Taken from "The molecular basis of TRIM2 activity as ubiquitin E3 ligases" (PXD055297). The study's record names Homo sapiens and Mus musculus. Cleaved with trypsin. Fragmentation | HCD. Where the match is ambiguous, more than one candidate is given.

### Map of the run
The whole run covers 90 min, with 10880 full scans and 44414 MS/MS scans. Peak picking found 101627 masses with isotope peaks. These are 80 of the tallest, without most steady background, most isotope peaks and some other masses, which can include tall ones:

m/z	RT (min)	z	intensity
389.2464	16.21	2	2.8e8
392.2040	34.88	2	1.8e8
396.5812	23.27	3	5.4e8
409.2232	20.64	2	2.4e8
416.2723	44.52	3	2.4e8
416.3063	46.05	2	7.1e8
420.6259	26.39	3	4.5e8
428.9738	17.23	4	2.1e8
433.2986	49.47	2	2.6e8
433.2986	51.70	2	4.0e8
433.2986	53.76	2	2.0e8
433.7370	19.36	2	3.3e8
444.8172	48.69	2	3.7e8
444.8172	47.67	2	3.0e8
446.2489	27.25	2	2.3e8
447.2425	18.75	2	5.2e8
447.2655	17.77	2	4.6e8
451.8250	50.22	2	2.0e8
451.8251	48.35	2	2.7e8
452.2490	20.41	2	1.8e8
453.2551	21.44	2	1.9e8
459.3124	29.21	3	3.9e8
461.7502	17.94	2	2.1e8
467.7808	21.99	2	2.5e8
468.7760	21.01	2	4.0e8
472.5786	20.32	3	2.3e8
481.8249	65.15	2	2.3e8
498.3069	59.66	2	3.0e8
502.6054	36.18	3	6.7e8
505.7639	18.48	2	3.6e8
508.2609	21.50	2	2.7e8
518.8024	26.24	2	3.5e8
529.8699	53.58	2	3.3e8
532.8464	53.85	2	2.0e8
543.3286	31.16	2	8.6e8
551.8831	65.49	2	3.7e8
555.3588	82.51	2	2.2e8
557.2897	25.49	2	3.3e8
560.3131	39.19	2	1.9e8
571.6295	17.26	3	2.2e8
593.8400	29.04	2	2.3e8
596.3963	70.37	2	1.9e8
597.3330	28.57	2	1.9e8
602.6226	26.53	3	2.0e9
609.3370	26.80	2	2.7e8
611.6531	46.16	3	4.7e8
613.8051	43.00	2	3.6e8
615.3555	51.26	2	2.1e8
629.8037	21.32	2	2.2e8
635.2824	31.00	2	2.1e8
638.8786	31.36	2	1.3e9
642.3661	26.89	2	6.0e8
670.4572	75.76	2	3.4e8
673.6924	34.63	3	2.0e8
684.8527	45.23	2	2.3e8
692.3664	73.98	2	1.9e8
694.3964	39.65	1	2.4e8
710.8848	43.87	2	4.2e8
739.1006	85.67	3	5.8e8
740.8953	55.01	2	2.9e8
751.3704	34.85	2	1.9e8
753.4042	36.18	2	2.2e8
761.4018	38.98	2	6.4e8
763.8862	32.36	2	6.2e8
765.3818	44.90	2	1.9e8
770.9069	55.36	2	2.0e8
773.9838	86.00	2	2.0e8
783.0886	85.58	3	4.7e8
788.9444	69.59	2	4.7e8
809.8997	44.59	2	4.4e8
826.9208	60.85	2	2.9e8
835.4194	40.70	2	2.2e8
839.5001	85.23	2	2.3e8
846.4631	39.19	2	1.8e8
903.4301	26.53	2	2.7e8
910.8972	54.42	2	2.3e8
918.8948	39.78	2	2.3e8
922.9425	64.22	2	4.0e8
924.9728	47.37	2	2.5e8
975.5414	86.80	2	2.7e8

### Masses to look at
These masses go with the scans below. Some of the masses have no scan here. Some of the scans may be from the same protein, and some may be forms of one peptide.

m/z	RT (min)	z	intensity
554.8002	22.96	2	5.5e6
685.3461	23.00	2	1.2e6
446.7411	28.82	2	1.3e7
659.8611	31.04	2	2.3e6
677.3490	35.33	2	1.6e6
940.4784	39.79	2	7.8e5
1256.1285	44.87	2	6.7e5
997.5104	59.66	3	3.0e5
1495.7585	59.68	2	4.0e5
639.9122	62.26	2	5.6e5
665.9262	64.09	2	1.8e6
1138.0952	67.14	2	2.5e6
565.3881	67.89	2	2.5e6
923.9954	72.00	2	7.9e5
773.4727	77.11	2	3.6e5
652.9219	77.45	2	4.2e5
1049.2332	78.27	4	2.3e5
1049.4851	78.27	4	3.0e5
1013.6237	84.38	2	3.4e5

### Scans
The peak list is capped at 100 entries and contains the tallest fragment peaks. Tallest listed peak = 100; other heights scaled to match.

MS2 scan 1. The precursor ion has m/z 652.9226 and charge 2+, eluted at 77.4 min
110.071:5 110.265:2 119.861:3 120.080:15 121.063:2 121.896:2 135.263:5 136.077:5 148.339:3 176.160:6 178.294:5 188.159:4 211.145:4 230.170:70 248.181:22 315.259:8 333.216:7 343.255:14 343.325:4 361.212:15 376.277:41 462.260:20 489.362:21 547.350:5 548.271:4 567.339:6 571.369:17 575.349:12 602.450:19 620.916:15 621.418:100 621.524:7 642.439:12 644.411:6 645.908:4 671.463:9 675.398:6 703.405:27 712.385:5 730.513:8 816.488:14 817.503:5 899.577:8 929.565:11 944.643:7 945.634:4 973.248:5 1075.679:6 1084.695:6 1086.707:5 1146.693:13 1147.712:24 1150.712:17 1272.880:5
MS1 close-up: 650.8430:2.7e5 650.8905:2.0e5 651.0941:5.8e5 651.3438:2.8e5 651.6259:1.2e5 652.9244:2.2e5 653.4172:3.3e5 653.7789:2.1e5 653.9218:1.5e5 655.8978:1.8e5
What each peak is: 376.28 is y(1), 489.36 is y(2), 602.45 is y(3), 730.51 is y(4), 944.64 is y(6), 361.21 is b(1), 462.26 is b(2), 575.35 is b(3), 703.41 is b(4), 816.49 is b(5), 929.57 is b(6), 333.22 is a(1), 547.35 is a(3), 644.41 is precursor-17^2, 230.17 is intact tag
ID: [TMT6plex]-MTLQLIK[TMT6plex] - 98%

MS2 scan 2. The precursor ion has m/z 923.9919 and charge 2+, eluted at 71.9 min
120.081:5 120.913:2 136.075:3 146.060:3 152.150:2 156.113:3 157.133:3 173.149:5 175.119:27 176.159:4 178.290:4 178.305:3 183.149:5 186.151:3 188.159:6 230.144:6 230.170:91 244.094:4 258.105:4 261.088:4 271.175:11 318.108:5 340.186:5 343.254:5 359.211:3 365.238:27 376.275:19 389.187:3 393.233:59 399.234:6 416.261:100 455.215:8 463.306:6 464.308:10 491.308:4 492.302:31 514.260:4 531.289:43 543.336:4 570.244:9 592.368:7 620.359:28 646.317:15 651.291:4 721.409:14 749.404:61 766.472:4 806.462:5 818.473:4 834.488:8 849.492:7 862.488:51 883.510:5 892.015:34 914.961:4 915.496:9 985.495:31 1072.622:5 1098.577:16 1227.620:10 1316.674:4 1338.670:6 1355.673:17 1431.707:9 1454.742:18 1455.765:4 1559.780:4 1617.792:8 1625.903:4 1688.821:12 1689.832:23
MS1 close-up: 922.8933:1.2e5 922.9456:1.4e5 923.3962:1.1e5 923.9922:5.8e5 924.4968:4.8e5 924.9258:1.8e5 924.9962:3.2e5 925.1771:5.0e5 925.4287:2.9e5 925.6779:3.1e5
What each peak is: 175.12 is y(1), 416.26 is y(4), 531.29 is y(5), 646.32 is y(6), 985.50 is y(9), 1098.58 is y(10), 1227.62 is y(11), 1355.67 is y(12), 1454.74 is y(13), 393.23 is b(1), 492.30 is b(2), 620.36 is b(3), 749.40 is b(4), 862.49 is b(5), 1072.62 is b(7), 1431.71 is b(10), 1559.78 is b(12), 271.18 is y(2)-17, 399.23 is y(4)-17, 514.26 is y(5)-17, 365.24 is a(1), 464.31 is a(2), 592.37 is a(3), 721.41 is a(4), 834.49 is a(5), 244.09 is internal DGA, 340.19 is internal ELP, 455.22 is internal PLED, 570.24 is internal PLEDD, 136.08 is imm. Y, 230.17 is intact tag
ID: [TMT6plex]-YVQELPLEDDGALR - 99%

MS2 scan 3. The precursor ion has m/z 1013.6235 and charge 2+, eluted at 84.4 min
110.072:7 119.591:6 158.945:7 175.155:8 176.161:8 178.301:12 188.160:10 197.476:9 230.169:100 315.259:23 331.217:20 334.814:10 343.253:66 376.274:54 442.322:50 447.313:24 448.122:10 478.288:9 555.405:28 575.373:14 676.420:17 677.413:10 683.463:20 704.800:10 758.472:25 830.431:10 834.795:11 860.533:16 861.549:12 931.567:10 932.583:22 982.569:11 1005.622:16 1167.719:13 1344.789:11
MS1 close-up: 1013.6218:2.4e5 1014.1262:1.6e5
What each peak is: 376.27 is y(1), 447.31 is y(2), 575.37 is y(3), 676.42 is y(4), 860.53 is y(6), 931.57 is y(7), 343.25 is b(1), 442.32 is b(2), 555.41 is b(3), 683.46 is b(4), 982.57 is b(7), 315.26 is a(1), 230.17 is intact tag
ID: [TMT6plex]-IVLQGNQLAALTQAK[TMT6plex] - 99%

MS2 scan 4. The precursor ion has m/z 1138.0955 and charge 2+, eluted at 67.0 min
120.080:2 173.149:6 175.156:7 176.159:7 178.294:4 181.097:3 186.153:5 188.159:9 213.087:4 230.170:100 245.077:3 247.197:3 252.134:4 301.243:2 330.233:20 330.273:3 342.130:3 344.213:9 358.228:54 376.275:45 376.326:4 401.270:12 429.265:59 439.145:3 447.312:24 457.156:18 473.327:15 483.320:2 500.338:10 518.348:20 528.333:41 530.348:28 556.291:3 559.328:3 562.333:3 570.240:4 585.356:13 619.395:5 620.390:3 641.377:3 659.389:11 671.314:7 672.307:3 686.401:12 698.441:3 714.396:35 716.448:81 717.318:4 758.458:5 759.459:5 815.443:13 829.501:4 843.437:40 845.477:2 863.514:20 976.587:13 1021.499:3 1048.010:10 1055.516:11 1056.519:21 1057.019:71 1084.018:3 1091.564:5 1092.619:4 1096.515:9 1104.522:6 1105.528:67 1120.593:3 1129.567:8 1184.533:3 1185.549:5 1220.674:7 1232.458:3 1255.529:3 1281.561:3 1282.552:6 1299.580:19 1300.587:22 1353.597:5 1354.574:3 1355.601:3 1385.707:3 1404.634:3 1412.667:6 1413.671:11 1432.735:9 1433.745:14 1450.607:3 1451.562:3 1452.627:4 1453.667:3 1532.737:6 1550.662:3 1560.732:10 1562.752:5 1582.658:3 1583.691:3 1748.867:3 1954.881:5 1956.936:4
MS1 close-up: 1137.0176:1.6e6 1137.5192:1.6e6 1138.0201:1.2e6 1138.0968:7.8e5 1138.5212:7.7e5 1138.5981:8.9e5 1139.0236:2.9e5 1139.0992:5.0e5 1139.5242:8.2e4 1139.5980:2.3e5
What each peak is: 376.28 is y(1), 447.31 is y(2), 518.35 is y(3), 619.40 is y(4), 716.45 is y(5), 863.51 is y(6), 1220.67 is y(9), 1432.74 is y(11), 358.23 is b(1), 429.27 is b(2), 528.33 is b(3), 585.36 is b(4), 714.40 is b(5), 843.44 is b(6), 1055.52 is b(8), 1299.58 is b(10), 1412.67 is b(11), 698.44 is y(5)-18, 1282.55 is b(10)-17, 330.23 is a(1), 401.27 is a(2), 500.34 is a(3), 686.40 is a(5), 815.44 is a(6), 213.09 is internal PD, 245.08 is internal DE, 342.13 is internal EPD, 457.16 is internal PDED, 570.24 is internal PDEDL, 120.08 is imm. F, 230.17 is intact tag, 1300.59 is b(10) M+1, 1413.67 is b(11) M+1, 1433.75 is y(11) M+1
ID: [TMT6plex]-QAVGEEPDEDLFPTAAK[TMT6plex] - 99%

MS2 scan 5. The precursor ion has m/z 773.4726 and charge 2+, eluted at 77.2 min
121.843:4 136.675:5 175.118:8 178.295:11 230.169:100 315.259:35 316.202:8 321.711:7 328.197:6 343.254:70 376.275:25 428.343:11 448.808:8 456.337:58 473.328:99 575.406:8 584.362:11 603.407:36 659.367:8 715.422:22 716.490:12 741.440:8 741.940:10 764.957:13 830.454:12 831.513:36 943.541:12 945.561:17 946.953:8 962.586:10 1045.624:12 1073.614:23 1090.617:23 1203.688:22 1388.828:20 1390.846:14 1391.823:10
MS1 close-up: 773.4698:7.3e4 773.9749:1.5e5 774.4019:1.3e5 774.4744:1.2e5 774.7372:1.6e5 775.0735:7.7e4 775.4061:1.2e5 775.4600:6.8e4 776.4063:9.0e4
What each peak is: 376.28 is y(1), 473.33 is y(2), 715.42 is y(4), 830.45 is y(5), 943.54 is y(6), 1090.62 is y(7), 1203.69 is y(8), 343.25 is b(1), 456.34 is b(2), 603.41 is b(3), 716.49 is b(4), 831.51 is b(5), 945.56 is b(6), 1073.61 is b(7), 584.36 is y(3)-17, 315.26 is a(1), 428.34 is a(2), 575.41 is a(3), 1045.62 is a(7), 764.96 is precursor-17^2, 230.17 is intact tag
ID: [TMT6plex]-LIFIDNQPK[TMT6plex] - 99%

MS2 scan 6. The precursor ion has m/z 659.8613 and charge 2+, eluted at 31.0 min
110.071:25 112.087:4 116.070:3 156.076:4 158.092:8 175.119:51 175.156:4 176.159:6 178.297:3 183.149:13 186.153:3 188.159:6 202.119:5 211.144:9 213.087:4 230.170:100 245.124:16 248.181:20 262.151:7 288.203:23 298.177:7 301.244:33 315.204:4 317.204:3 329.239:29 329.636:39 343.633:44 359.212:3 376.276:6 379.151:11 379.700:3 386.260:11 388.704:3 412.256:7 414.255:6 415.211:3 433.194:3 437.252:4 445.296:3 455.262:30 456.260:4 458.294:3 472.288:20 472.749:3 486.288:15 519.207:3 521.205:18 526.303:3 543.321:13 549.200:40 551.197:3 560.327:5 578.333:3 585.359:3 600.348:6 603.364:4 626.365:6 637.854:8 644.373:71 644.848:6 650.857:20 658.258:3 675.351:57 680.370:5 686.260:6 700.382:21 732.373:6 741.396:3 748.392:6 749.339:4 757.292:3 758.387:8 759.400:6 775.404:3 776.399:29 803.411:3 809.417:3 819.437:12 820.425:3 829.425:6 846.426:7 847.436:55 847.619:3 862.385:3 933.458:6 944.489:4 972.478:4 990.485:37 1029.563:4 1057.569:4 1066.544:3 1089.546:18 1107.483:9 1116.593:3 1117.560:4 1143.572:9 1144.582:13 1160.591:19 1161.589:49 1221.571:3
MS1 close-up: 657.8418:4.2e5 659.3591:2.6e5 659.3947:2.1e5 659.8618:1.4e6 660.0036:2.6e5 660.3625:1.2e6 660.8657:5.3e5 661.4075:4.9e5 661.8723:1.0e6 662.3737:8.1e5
What each peak is: 175.12 is y(1), 262.15 is y(2), 472.29 is y(4), 543.32 is y(5), 644.37 is y(6), 759.40 is y(7), 846.43 is y(8), 933.46 is y(9), 990.49 is y(10), 329.24 is b(1), 386.26 is b(2), 560.33 is b(4), 675.35 is b(5), 776.40 is b(6), 847.44 is b(7), 944.49 is b(8), 1057.57 is b(9), 158.09 is y(1)-17, 245.12 is y(2)-17, 455.26 is y(4)-17, 526.30 is y(5)-17, 626.37 is y(6)-18, 741.40 is y(7)-18, 972.48 is y(10)-18, 758.39 is b(6)-18, 829.43 is b(7)-18, 301.24 is a(1), 445.30 is a(3), 819.44 is a(7), 650.86 is precursor-18^2, 183.15 is internal PL-28, 211.14 is internal PL, 298.18 is internal PLS, 112.09 is imm. R-17, 230.17 is intact tag
ID: [TMT6plex]-VGSSDTAPLSR - 99%

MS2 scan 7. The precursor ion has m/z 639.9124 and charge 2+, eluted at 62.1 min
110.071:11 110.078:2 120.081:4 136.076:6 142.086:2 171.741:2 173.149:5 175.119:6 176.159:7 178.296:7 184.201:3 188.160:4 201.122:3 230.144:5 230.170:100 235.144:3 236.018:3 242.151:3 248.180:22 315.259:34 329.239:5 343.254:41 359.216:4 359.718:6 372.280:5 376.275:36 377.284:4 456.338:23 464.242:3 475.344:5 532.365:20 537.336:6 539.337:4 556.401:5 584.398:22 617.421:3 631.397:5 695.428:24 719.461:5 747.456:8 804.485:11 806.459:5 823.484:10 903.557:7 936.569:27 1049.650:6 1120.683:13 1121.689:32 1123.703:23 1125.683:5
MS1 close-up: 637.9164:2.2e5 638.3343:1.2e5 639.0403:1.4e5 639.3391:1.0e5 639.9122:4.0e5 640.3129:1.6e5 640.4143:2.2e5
What each peak is: 376.28 is y(1), 475.34 is y(2), 532.37 is y(3), 695.43 is y(4), 823.48 is y(5), 936.57 is y(6), 343.25 is b(1), 456.34 is b(2), 584.40 is b(3), 747.46 is b(4), 804.49 is b(5), 903.56 is b(6), 806.46 is y(5)-17, 315.26 is a(1), 556.40 is a(3), 719.46 is a(4), 631.40 is precursor-17^2, 242.15 is internal LQ, 136.08 is imm. Y, 230.17 is intact tag
ID: [TMT6plex]-ILQYGVK[TMT6plex] - 99%

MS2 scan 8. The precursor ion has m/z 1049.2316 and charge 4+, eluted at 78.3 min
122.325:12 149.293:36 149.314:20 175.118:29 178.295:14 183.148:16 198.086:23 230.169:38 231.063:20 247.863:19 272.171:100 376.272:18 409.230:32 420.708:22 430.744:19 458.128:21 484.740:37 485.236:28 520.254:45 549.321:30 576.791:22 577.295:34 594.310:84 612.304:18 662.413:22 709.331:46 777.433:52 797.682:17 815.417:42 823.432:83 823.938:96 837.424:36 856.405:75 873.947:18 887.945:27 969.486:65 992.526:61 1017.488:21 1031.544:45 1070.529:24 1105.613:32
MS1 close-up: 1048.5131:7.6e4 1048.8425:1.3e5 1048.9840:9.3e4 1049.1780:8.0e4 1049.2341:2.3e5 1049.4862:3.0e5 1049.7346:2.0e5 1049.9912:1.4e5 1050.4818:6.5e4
What each peak is: 175.12 is y(1), 272.17 is y(2), 409.23 is y(3), 594.31 is y(5), 709.33 is y(6), 856.41 is y(7), 969.49 is y(8), 1070.53 is y(9), 549.32 is b(3), 662.41 is b(4), 777.43 is b(5), 992.53 is b(7), 1105.61 is b(8), 231.06 is internal DD, 230.17 is intact tag
ID: [TMT6plex]-YGVLDTNIENM[Oxidation]ELTPLEQDDEDDDNTLFDANHPR - 90%

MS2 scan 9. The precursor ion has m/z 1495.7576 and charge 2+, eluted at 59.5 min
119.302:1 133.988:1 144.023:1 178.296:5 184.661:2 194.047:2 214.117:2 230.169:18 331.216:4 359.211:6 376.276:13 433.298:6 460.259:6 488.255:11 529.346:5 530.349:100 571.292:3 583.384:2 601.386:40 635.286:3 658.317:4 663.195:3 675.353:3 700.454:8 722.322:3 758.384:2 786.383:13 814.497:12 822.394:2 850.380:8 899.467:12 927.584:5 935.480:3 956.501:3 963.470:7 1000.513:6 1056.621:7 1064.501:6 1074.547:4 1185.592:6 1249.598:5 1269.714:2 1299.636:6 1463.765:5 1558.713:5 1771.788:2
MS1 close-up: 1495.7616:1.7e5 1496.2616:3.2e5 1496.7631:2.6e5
What each peak is: 376.28 is y(1), 433.30 is y(2), 530.35 is y(3), 601.39 is y(4), 700.45 is y(5), 814.50 is y(6), 927.58 is y(7), 1056.62 is y(8), 359.21 is b(1), 488.26 is b(2), 635.29 is b(3), 722.32 is b(4), 850.38 is b(5), 963.47 is b(6), 1064.50 is b(7), 1249.60 is b(9), 571.29 is b(3)-64, 786.38 is b(5)-64, 899.47 is b(6)-64, 1000.51 is b(7)-64, 1185.59 is b(9)-64, 1299.64 is b(10)-64, 1558.71 is b(13)-64, 331.22 is a(1), 460.26 is a(2), 1463.77 is precursor-64^2, 214.12 is internal VN, 230.17 is intact tag
ID: [TMT6plex]-EEM[Oxidation]SQLTGQNSGDVNVEINVAPGK[TMT6plex] - 99%

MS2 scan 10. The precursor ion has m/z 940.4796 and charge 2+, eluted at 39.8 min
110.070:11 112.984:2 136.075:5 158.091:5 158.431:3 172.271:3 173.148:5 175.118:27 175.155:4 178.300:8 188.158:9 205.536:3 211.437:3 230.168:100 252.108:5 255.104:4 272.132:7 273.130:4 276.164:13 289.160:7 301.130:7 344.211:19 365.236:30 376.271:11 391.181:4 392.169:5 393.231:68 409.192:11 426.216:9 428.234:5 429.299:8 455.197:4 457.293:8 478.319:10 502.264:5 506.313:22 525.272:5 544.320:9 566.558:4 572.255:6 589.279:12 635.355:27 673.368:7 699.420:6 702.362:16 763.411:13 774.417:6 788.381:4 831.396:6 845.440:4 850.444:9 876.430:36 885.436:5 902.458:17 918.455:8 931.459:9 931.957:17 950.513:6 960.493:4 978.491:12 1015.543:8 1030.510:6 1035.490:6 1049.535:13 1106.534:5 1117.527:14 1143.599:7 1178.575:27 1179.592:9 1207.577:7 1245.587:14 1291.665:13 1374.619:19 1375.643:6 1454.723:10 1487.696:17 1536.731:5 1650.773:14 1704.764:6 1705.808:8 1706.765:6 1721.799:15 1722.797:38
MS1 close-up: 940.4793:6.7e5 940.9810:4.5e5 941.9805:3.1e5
What each peak is: 175.12 is y(1), 289.16 is y(2), 426.22 is y(3), 589.28 is y(4), 702.36 is y(5), 831.40 is y(6), 1030.51 is y(8), 1117.53 is y(9), 1245.59 is y(10), 1374.62 is y(11), 1487.70 is y(12), 393.23 is b(1), 506.31 is b(2), 635.36 is b(3), 763.41 is b(4), 850.44 is b(5), 978.49 is b(6), 1049.54 is b(7), 1178.58 is b(8), 1291.67 is b(9), 1454.72 is b(10), 1705.81 is b(12), 158.09 is y(1)-17, 272.13 is y(2)-17, 409.19 is y(3)-17, 572.26 is y(4)-17, 960.49 is b(6)-18, 365.24 is a(1), 478.32 is a(2), 931.46 is precursor-18^2, 931.96 is precursor-17^2, 252.11 is internal HN, 110.07 is imm. H, 136.08 is imm. Y, 230.17 is intact tag
ID: [TMT6plex]-YIEQSQAEIYHNR - 99%

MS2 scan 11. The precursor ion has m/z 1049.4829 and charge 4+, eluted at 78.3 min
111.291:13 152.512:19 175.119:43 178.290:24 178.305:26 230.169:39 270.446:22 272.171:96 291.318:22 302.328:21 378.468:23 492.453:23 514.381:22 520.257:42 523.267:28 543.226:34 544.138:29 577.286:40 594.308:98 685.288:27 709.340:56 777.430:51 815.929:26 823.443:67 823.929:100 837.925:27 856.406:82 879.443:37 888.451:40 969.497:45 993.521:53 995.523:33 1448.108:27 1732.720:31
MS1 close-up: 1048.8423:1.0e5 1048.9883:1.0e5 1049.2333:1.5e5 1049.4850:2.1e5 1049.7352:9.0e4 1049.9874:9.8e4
What each peak is: 175.12 is y(1), 272.17 is y(2), 523.27 is y(4), 594.31 is y(5), 709.34 is y(6), 856.41 is y(7), 969.50 is y(8), 777.43 is b(5), 577.29 is y(5)-17, 230.17 is intact tag
ID: [TMT6plex]-YGVLDTNIENM[Oxidation]ELTPLEQDDEDDDNTLFDANHPR via the M+1 peak - 30%; [TMT6plex]-YGVLDTN[Deamidated]IENM[Oxidation]ELTPLEQDDEDDDNTLFDANHPR - 20%

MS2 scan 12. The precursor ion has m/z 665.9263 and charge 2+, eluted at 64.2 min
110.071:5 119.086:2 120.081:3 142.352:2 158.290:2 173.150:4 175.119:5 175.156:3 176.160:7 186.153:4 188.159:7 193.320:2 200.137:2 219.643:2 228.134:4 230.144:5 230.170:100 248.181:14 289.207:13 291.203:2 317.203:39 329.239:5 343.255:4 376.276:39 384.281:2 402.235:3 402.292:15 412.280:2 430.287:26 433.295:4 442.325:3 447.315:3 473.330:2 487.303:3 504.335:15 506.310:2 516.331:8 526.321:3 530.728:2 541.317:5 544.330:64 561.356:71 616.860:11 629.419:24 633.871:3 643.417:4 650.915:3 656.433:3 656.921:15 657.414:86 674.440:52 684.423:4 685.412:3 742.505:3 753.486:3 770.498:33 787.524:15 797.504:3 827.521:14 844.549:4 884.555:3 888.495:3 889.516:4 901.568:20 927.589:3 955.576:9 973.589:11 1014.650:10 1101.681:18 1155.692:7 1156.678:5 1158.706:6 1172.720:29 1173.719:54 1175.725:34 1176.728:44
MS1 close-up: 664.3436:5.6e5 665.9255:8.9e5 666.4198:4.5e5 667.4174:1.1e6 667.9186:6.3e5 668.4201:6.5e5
What each peak is: 376.28 is y(1), 504.34 is y(2), 561.36 is y(3), 674.44 is y(4), 787.52 is y(5), 901.57 is y(6), 1014.65 is y(7), 317.20 is b(1), 430.29 is b(2), 544.33 is b(3), 657.41 is b(4), 770.50 is b(5), 827.52 is b(6), 955.58 is b(7), 487.30 is y(2)-17, 656.43 is y(4)-18, 412.28 is b(2)-18, 526.32 is b(3)-18, 289.21 is a(1), 402.29 is a(2), 516.33 is a(3), 629.42 is a(4), 742.51 is a(5), 927.59 is a(7), 656.92 is precursor-18^2, 200.14 is internal LN-28, 228.13 is internal LN, 230.17 is intact tag
ID: [TMT6plex]-SLNILGQK[TMT6plex] - 99%

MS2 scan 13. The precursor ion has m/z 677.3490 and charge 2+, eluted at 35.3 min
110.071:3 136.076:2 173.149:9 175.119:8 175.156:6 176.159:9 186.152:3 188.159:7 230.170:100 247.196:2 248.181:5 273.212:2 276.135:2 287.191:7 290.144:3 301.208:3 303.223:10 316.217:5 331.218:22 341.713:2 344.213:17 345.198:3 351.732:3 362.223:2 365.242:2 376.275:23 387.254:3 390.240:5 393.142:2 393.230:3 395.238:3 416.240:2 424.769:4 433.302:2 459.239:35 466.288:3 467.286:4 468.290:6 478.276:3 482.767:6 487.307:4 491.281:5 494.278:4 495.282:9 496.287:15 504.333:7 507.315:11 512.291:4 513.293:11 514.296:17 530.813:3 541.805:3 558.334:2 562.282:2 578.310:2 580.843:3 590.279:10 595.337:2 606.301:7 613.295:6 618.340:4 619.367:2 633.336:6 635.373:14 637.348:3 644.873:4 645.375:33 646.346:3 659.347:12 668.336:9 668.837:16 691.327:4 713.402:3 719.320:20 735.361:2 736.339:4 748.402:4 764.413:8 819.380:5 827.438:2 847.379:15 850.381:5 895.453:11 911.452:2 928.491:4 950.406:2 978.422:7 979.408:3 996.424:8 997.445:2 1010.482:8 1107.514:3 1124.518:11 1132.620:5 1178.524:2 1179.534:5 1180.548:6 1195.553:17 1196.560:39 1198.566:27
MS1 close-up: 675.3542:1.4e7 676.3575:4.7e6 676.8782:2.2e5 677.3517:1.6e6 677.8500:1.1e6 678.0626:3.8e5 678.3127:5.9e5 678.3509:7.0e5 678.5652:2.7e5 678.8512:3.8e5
What each peak is: 376.28 is y(1), 507.32 is y(2), 635.37 is y(3), 764.41 is y(4), 895.45 is y(5), 1010.48 is y(6), 344.21 is b(1), 459.24 is b(2), 590.28 is b(3), 719.32 is b(4), 847.38 is b(5), 978.42 is b(6), 316.22 is a(1), 562.28 is a(3), 691.33 is a(4), 819.38 is a(5), 668.34 is precursor-18^2, 668.84 is precursor-17^2, 230.17 is intact tag
ID: [TMT6plex]-NDMEQMK[TMT6plex] - 99%

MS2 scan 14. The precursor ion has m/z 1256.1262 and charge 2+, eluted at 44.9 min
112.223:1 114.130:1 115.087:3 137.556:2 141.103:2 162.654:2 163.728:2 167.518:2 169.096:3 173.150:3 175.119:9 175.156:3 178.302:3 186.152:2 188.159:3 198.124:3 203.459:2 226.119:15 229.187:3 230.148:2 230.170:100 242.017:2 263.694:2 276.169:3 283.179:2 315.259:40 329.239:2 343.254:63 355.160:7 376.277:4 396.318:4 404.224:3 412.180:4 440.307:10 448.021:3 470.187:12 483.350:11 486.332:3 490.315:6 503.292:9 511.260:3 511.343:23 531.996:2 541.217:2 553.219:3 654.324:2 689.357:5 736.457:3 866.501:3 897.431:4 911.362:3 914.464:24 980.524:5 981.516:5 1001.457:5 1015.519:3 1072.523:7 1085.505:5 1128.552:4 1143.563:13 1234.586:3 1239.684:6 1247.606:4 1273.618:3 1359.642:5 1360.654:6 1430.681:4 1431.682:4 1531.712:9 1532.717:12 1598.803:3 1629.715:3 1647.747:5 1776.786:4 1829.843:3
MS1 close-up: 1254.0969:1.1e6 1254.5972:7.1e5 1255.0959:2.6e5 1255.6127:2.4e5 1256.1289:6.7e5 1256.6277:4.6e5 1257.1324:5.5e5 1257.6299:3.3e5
What each peak is: 175.12 is y(1), 276.17 is y(2), 404.22 is y(3), 503.29 is y(4), 689.36 is y(6), 914.46 is y(8), 1015.52 is y(9), 1072.52 is y(10), 1143.56 is y(11), 1359.64 is y(13), 1430.68 is y(14), 1531.71 is y(15), 343.25 is b(1), 440.31 is b(2), 511.34 is b(3), 736.46 is b(5), 980.52 is b(7), 897.43 is y(8)-17, 1629.72 is y(16)-17, 315.26 is a(1), 483.35 is a(3), 1247.61 is precursor-17^2, 141.10 is internal PA-28, 169.10 is internal PA, 198.12 is internal PQ-28, 226.12 is internal PQ, 355.16 is internal PQE, 412.18 is internal PQGE, 470.19 is internal PQED, 230.17 is intact tag, 1360.65 is y(13) M+1, 1431.68 is y(14) M+1, 1532.72 is y(15) M+1
ID: [TMT6plex]-LPAPQEDTASEAGTPQGEVQTR - 99%

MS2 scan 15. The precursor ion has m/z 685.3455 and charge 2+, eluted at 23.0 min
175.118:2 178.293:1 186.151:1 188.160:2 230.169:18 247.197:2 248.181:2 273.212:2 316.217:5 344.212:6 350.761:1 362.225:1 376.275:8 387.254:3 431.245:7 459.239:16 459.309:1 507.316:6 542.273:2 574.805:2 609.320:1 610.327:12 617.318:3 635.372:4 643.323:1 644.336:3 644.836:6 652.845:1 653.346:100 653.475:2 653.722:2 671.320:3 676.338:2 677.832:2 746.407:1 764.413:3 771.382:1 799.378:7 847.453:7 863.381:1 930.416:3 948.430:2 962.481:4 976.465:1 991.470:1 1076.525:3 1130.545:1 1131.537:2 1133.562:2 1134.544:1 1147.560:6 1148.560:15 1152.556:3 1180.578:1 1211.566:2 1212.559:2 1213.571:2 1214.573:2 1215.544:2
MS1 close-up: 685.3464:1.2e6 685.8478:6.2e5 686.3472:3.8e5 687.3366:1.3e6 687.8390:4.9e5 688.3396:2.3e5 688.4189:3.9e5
Compared with scan 13, this peptide measures about 15.99 Da heavier. Recurring here: scan 13's b(1), b(2), y(1), y(2), y(3) and y(4). Shifted by that mass: scan 13's b(5) to 863.38.
What each peak is: 376.28 is y(1), 507.32 is y(2), 635.37 is y(3), 764.41 is y(4), 344.21 is b(1), 459.24 is b(2), 863.38 is b(5), 746.41 is y(4)-18, 847.45 is y(5)-64, 962.48 is y(6)-64, 542.27 is b(3)-64, 671.32 is b(4)-64, 799.38 is b(5)-64, 930.42 is b(6)-64, 316.22 is a(1), 431.25 is a(2), 653.35 is precursor-64^2, 676.34 is precursor-18^2, 230.17 is intact tag
ID: [TMT6plex]-NDM[Oxidation]EQMK[TMT6plex] - 99%

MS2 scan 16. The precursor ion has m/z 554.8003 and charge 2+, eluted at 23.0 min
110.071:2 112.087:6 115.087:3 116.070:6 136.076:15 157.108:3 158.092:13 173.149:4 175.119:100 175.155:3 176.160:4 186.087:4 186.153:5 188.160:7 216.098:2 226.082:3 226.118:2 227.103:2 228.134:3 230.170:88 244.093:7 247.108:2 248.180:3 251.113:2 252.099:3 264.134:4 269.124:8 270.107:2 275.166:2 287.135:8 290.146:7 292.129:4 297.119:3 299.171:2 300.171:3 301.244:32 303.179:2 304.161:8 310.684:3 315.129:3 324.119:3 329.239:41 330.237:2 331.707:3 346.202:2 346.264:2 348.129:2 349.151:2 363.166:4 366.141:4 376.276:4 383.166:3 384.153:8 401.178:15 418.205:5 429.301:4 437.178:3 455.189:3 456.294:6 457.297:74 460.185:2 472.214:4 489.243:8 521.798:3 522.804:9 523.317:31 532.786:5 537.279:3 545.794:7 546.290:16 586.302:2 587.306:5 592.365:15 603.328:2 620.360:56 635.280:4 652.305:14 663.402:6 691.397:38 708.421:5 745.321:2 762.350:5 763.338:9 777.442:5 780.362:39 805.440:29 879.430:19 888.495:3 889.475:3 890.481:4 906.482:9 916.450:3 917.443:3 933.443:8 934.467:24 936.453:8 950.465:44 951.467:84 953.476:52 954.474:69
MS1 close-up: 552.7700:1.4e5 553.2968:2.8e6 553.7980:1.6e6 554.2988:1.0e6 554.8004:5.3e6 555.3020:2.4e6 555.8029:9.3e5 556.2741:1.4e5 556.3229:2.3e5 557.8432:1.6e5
What each peak is: 175.12 is y(1), 304.16 is y(2), 418.21 is y(3), 489.24 is y(4), 652.31 is y(5), 780.36 is y(6), 329.24 is b(1), 457.30 is b(2), 620.36 is b(3), 691.40 is b(4), 805.44 is b(5), 157.11 is y(1)-18, 158.09 is y(1)-17, 287.14 is y(2)-17, 401.18 is y(3)-17, 472.21 is y(4)-17, 635.28 is y(5)-17, 762.35 is y(6)-18, 763.34 is y(6)-17, 603.33 is b(3)-17, 301.24 is a(1), 429.30 is a(2), 592.37 is a(3), 663.40 is a(4), 777.44 is a(5), 545.79 is precursor-18^2, 546.29 is precursor-17^2, 186.09 is internal AN, 216.10 is internal NE-28, 226.08 is internal NE-18, 244.09 is internal NE, 264.13 is internal QY-28, 292.13 is internal QY, 297.12 is internal ANE-18, 315.13 is internal ANE, 349.15 is internal YAN, 363.17 is internal QYA, 112.09 is imm. R-17, 136.08 is imm. Y, 230.17 is intact tag
ID: [TMT6plex]-VQYANER - 99%

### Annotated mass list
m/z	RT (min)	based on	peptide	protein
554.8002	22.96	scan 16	[TMT6plex]-VQYANER	Raly
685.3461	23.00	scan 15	[TMT6plex]-NDM[Oxidation]EQMK[TMT6plex]	Rbm10
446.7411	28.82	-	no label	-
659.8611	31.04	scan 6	[TMT6plex]-VGSSDTAPLSR	Chd8
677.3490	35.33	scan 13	[TMT6plex]-NDMEQMK[TMT6plex]	Rbm10
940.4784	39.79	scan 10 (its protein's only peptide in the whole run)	[TMT6plex]-YIEQSQAEIYHNR	Timmdc1 (rests on one peptide)
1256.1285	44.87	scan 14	[TMT6plex]-LPAPQEDTASEAGTPQGEVQTR	Raly
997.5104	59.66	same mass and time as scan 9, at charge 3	[TMT6plex]-EEM[Oxidation]SQLTGQNSGDVNVEINVAPGK[TMT6plex]	KRT9 of Homo sapiens (or a close relative), a contaminant
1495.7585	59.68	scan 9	[TMT6plex]-EEM[Oxidation]SQLTGQNSGDVNVEINVAPGK[TMT6plex]	KRT9 of Homo sapiens (or a close relative), a contaminant
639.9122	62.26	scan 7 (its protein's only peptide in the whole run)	[TMT6plex]-ILQYGVK[TMT6plex]	Alg1 (rests on one peptide)
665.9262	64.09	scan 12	[TMT6plex]-SLNILGQK[TMT6plex]	Rbm10
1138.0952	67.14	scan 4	[TMT6plex]-QAVGEEPDEDLFPTAAK[TMT6plex]	Ppan
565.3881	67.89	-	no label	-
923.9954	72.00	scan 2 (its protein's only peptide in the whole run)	[TMT6plex]-YVQELPLEDDGALR	von Willebrand factor A domain-containing protein 5A (Q8BGF0) (rests on one peptide)
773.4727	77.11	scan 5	[TMT6plex]-LIFIDNQPK[TMT6plex]	Cntnap5b (or a close relative)
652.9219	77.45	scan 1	[TMT6plex]-MTLQLIK[TMT6plex]	Ppan
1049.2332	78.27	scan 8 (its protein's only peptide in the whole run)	[TMT6plex]-YGVLDTNIENM[Oxidation]ELTPLEQDDEDDDNTLFDANHPR	Fam174a (rests on one peptide)
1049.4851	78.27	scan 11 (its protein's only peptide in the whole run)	[TMT6plex]-YGVLDTNIENM[Oxidation]ELTPLEQDDEDDDNTLFDANHPR via the M+1 peak (only a guess)	Fam174a, if the peptide is right (rests on one peptide)
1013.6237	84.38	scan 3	[TMT6plex]-IVLQGNQLAALTQAK[TMT6plex]	Chd8

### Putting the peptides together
- Scans 1 and 4: 2 peptides of Suppressor of SWI4 1 homolog (Ppan, Q91YU8). These scans cover residues 279-285 and 391-407 of its 470 residues.
- Scans 3 and 6: 2 peptides of Chromodomain-helicase-DNA-binding protein 8 (Chd8, Q09XV5). These scans cover residues 314-328 and 2047-2057 of its 2582 residues.
- Scans 12, 13 and 15: 2 peptides of RNA-binding protein 10 (Rbm10, Q99KG3). These scans cover residues 194-201 and 807-813 of its 930 residues.
- Scans 14 and 16: 2 peptides of RNA-binding protein Raly (Raly, Q64012). These scans cover residues 60-66 and 261-282 of its 312 residues.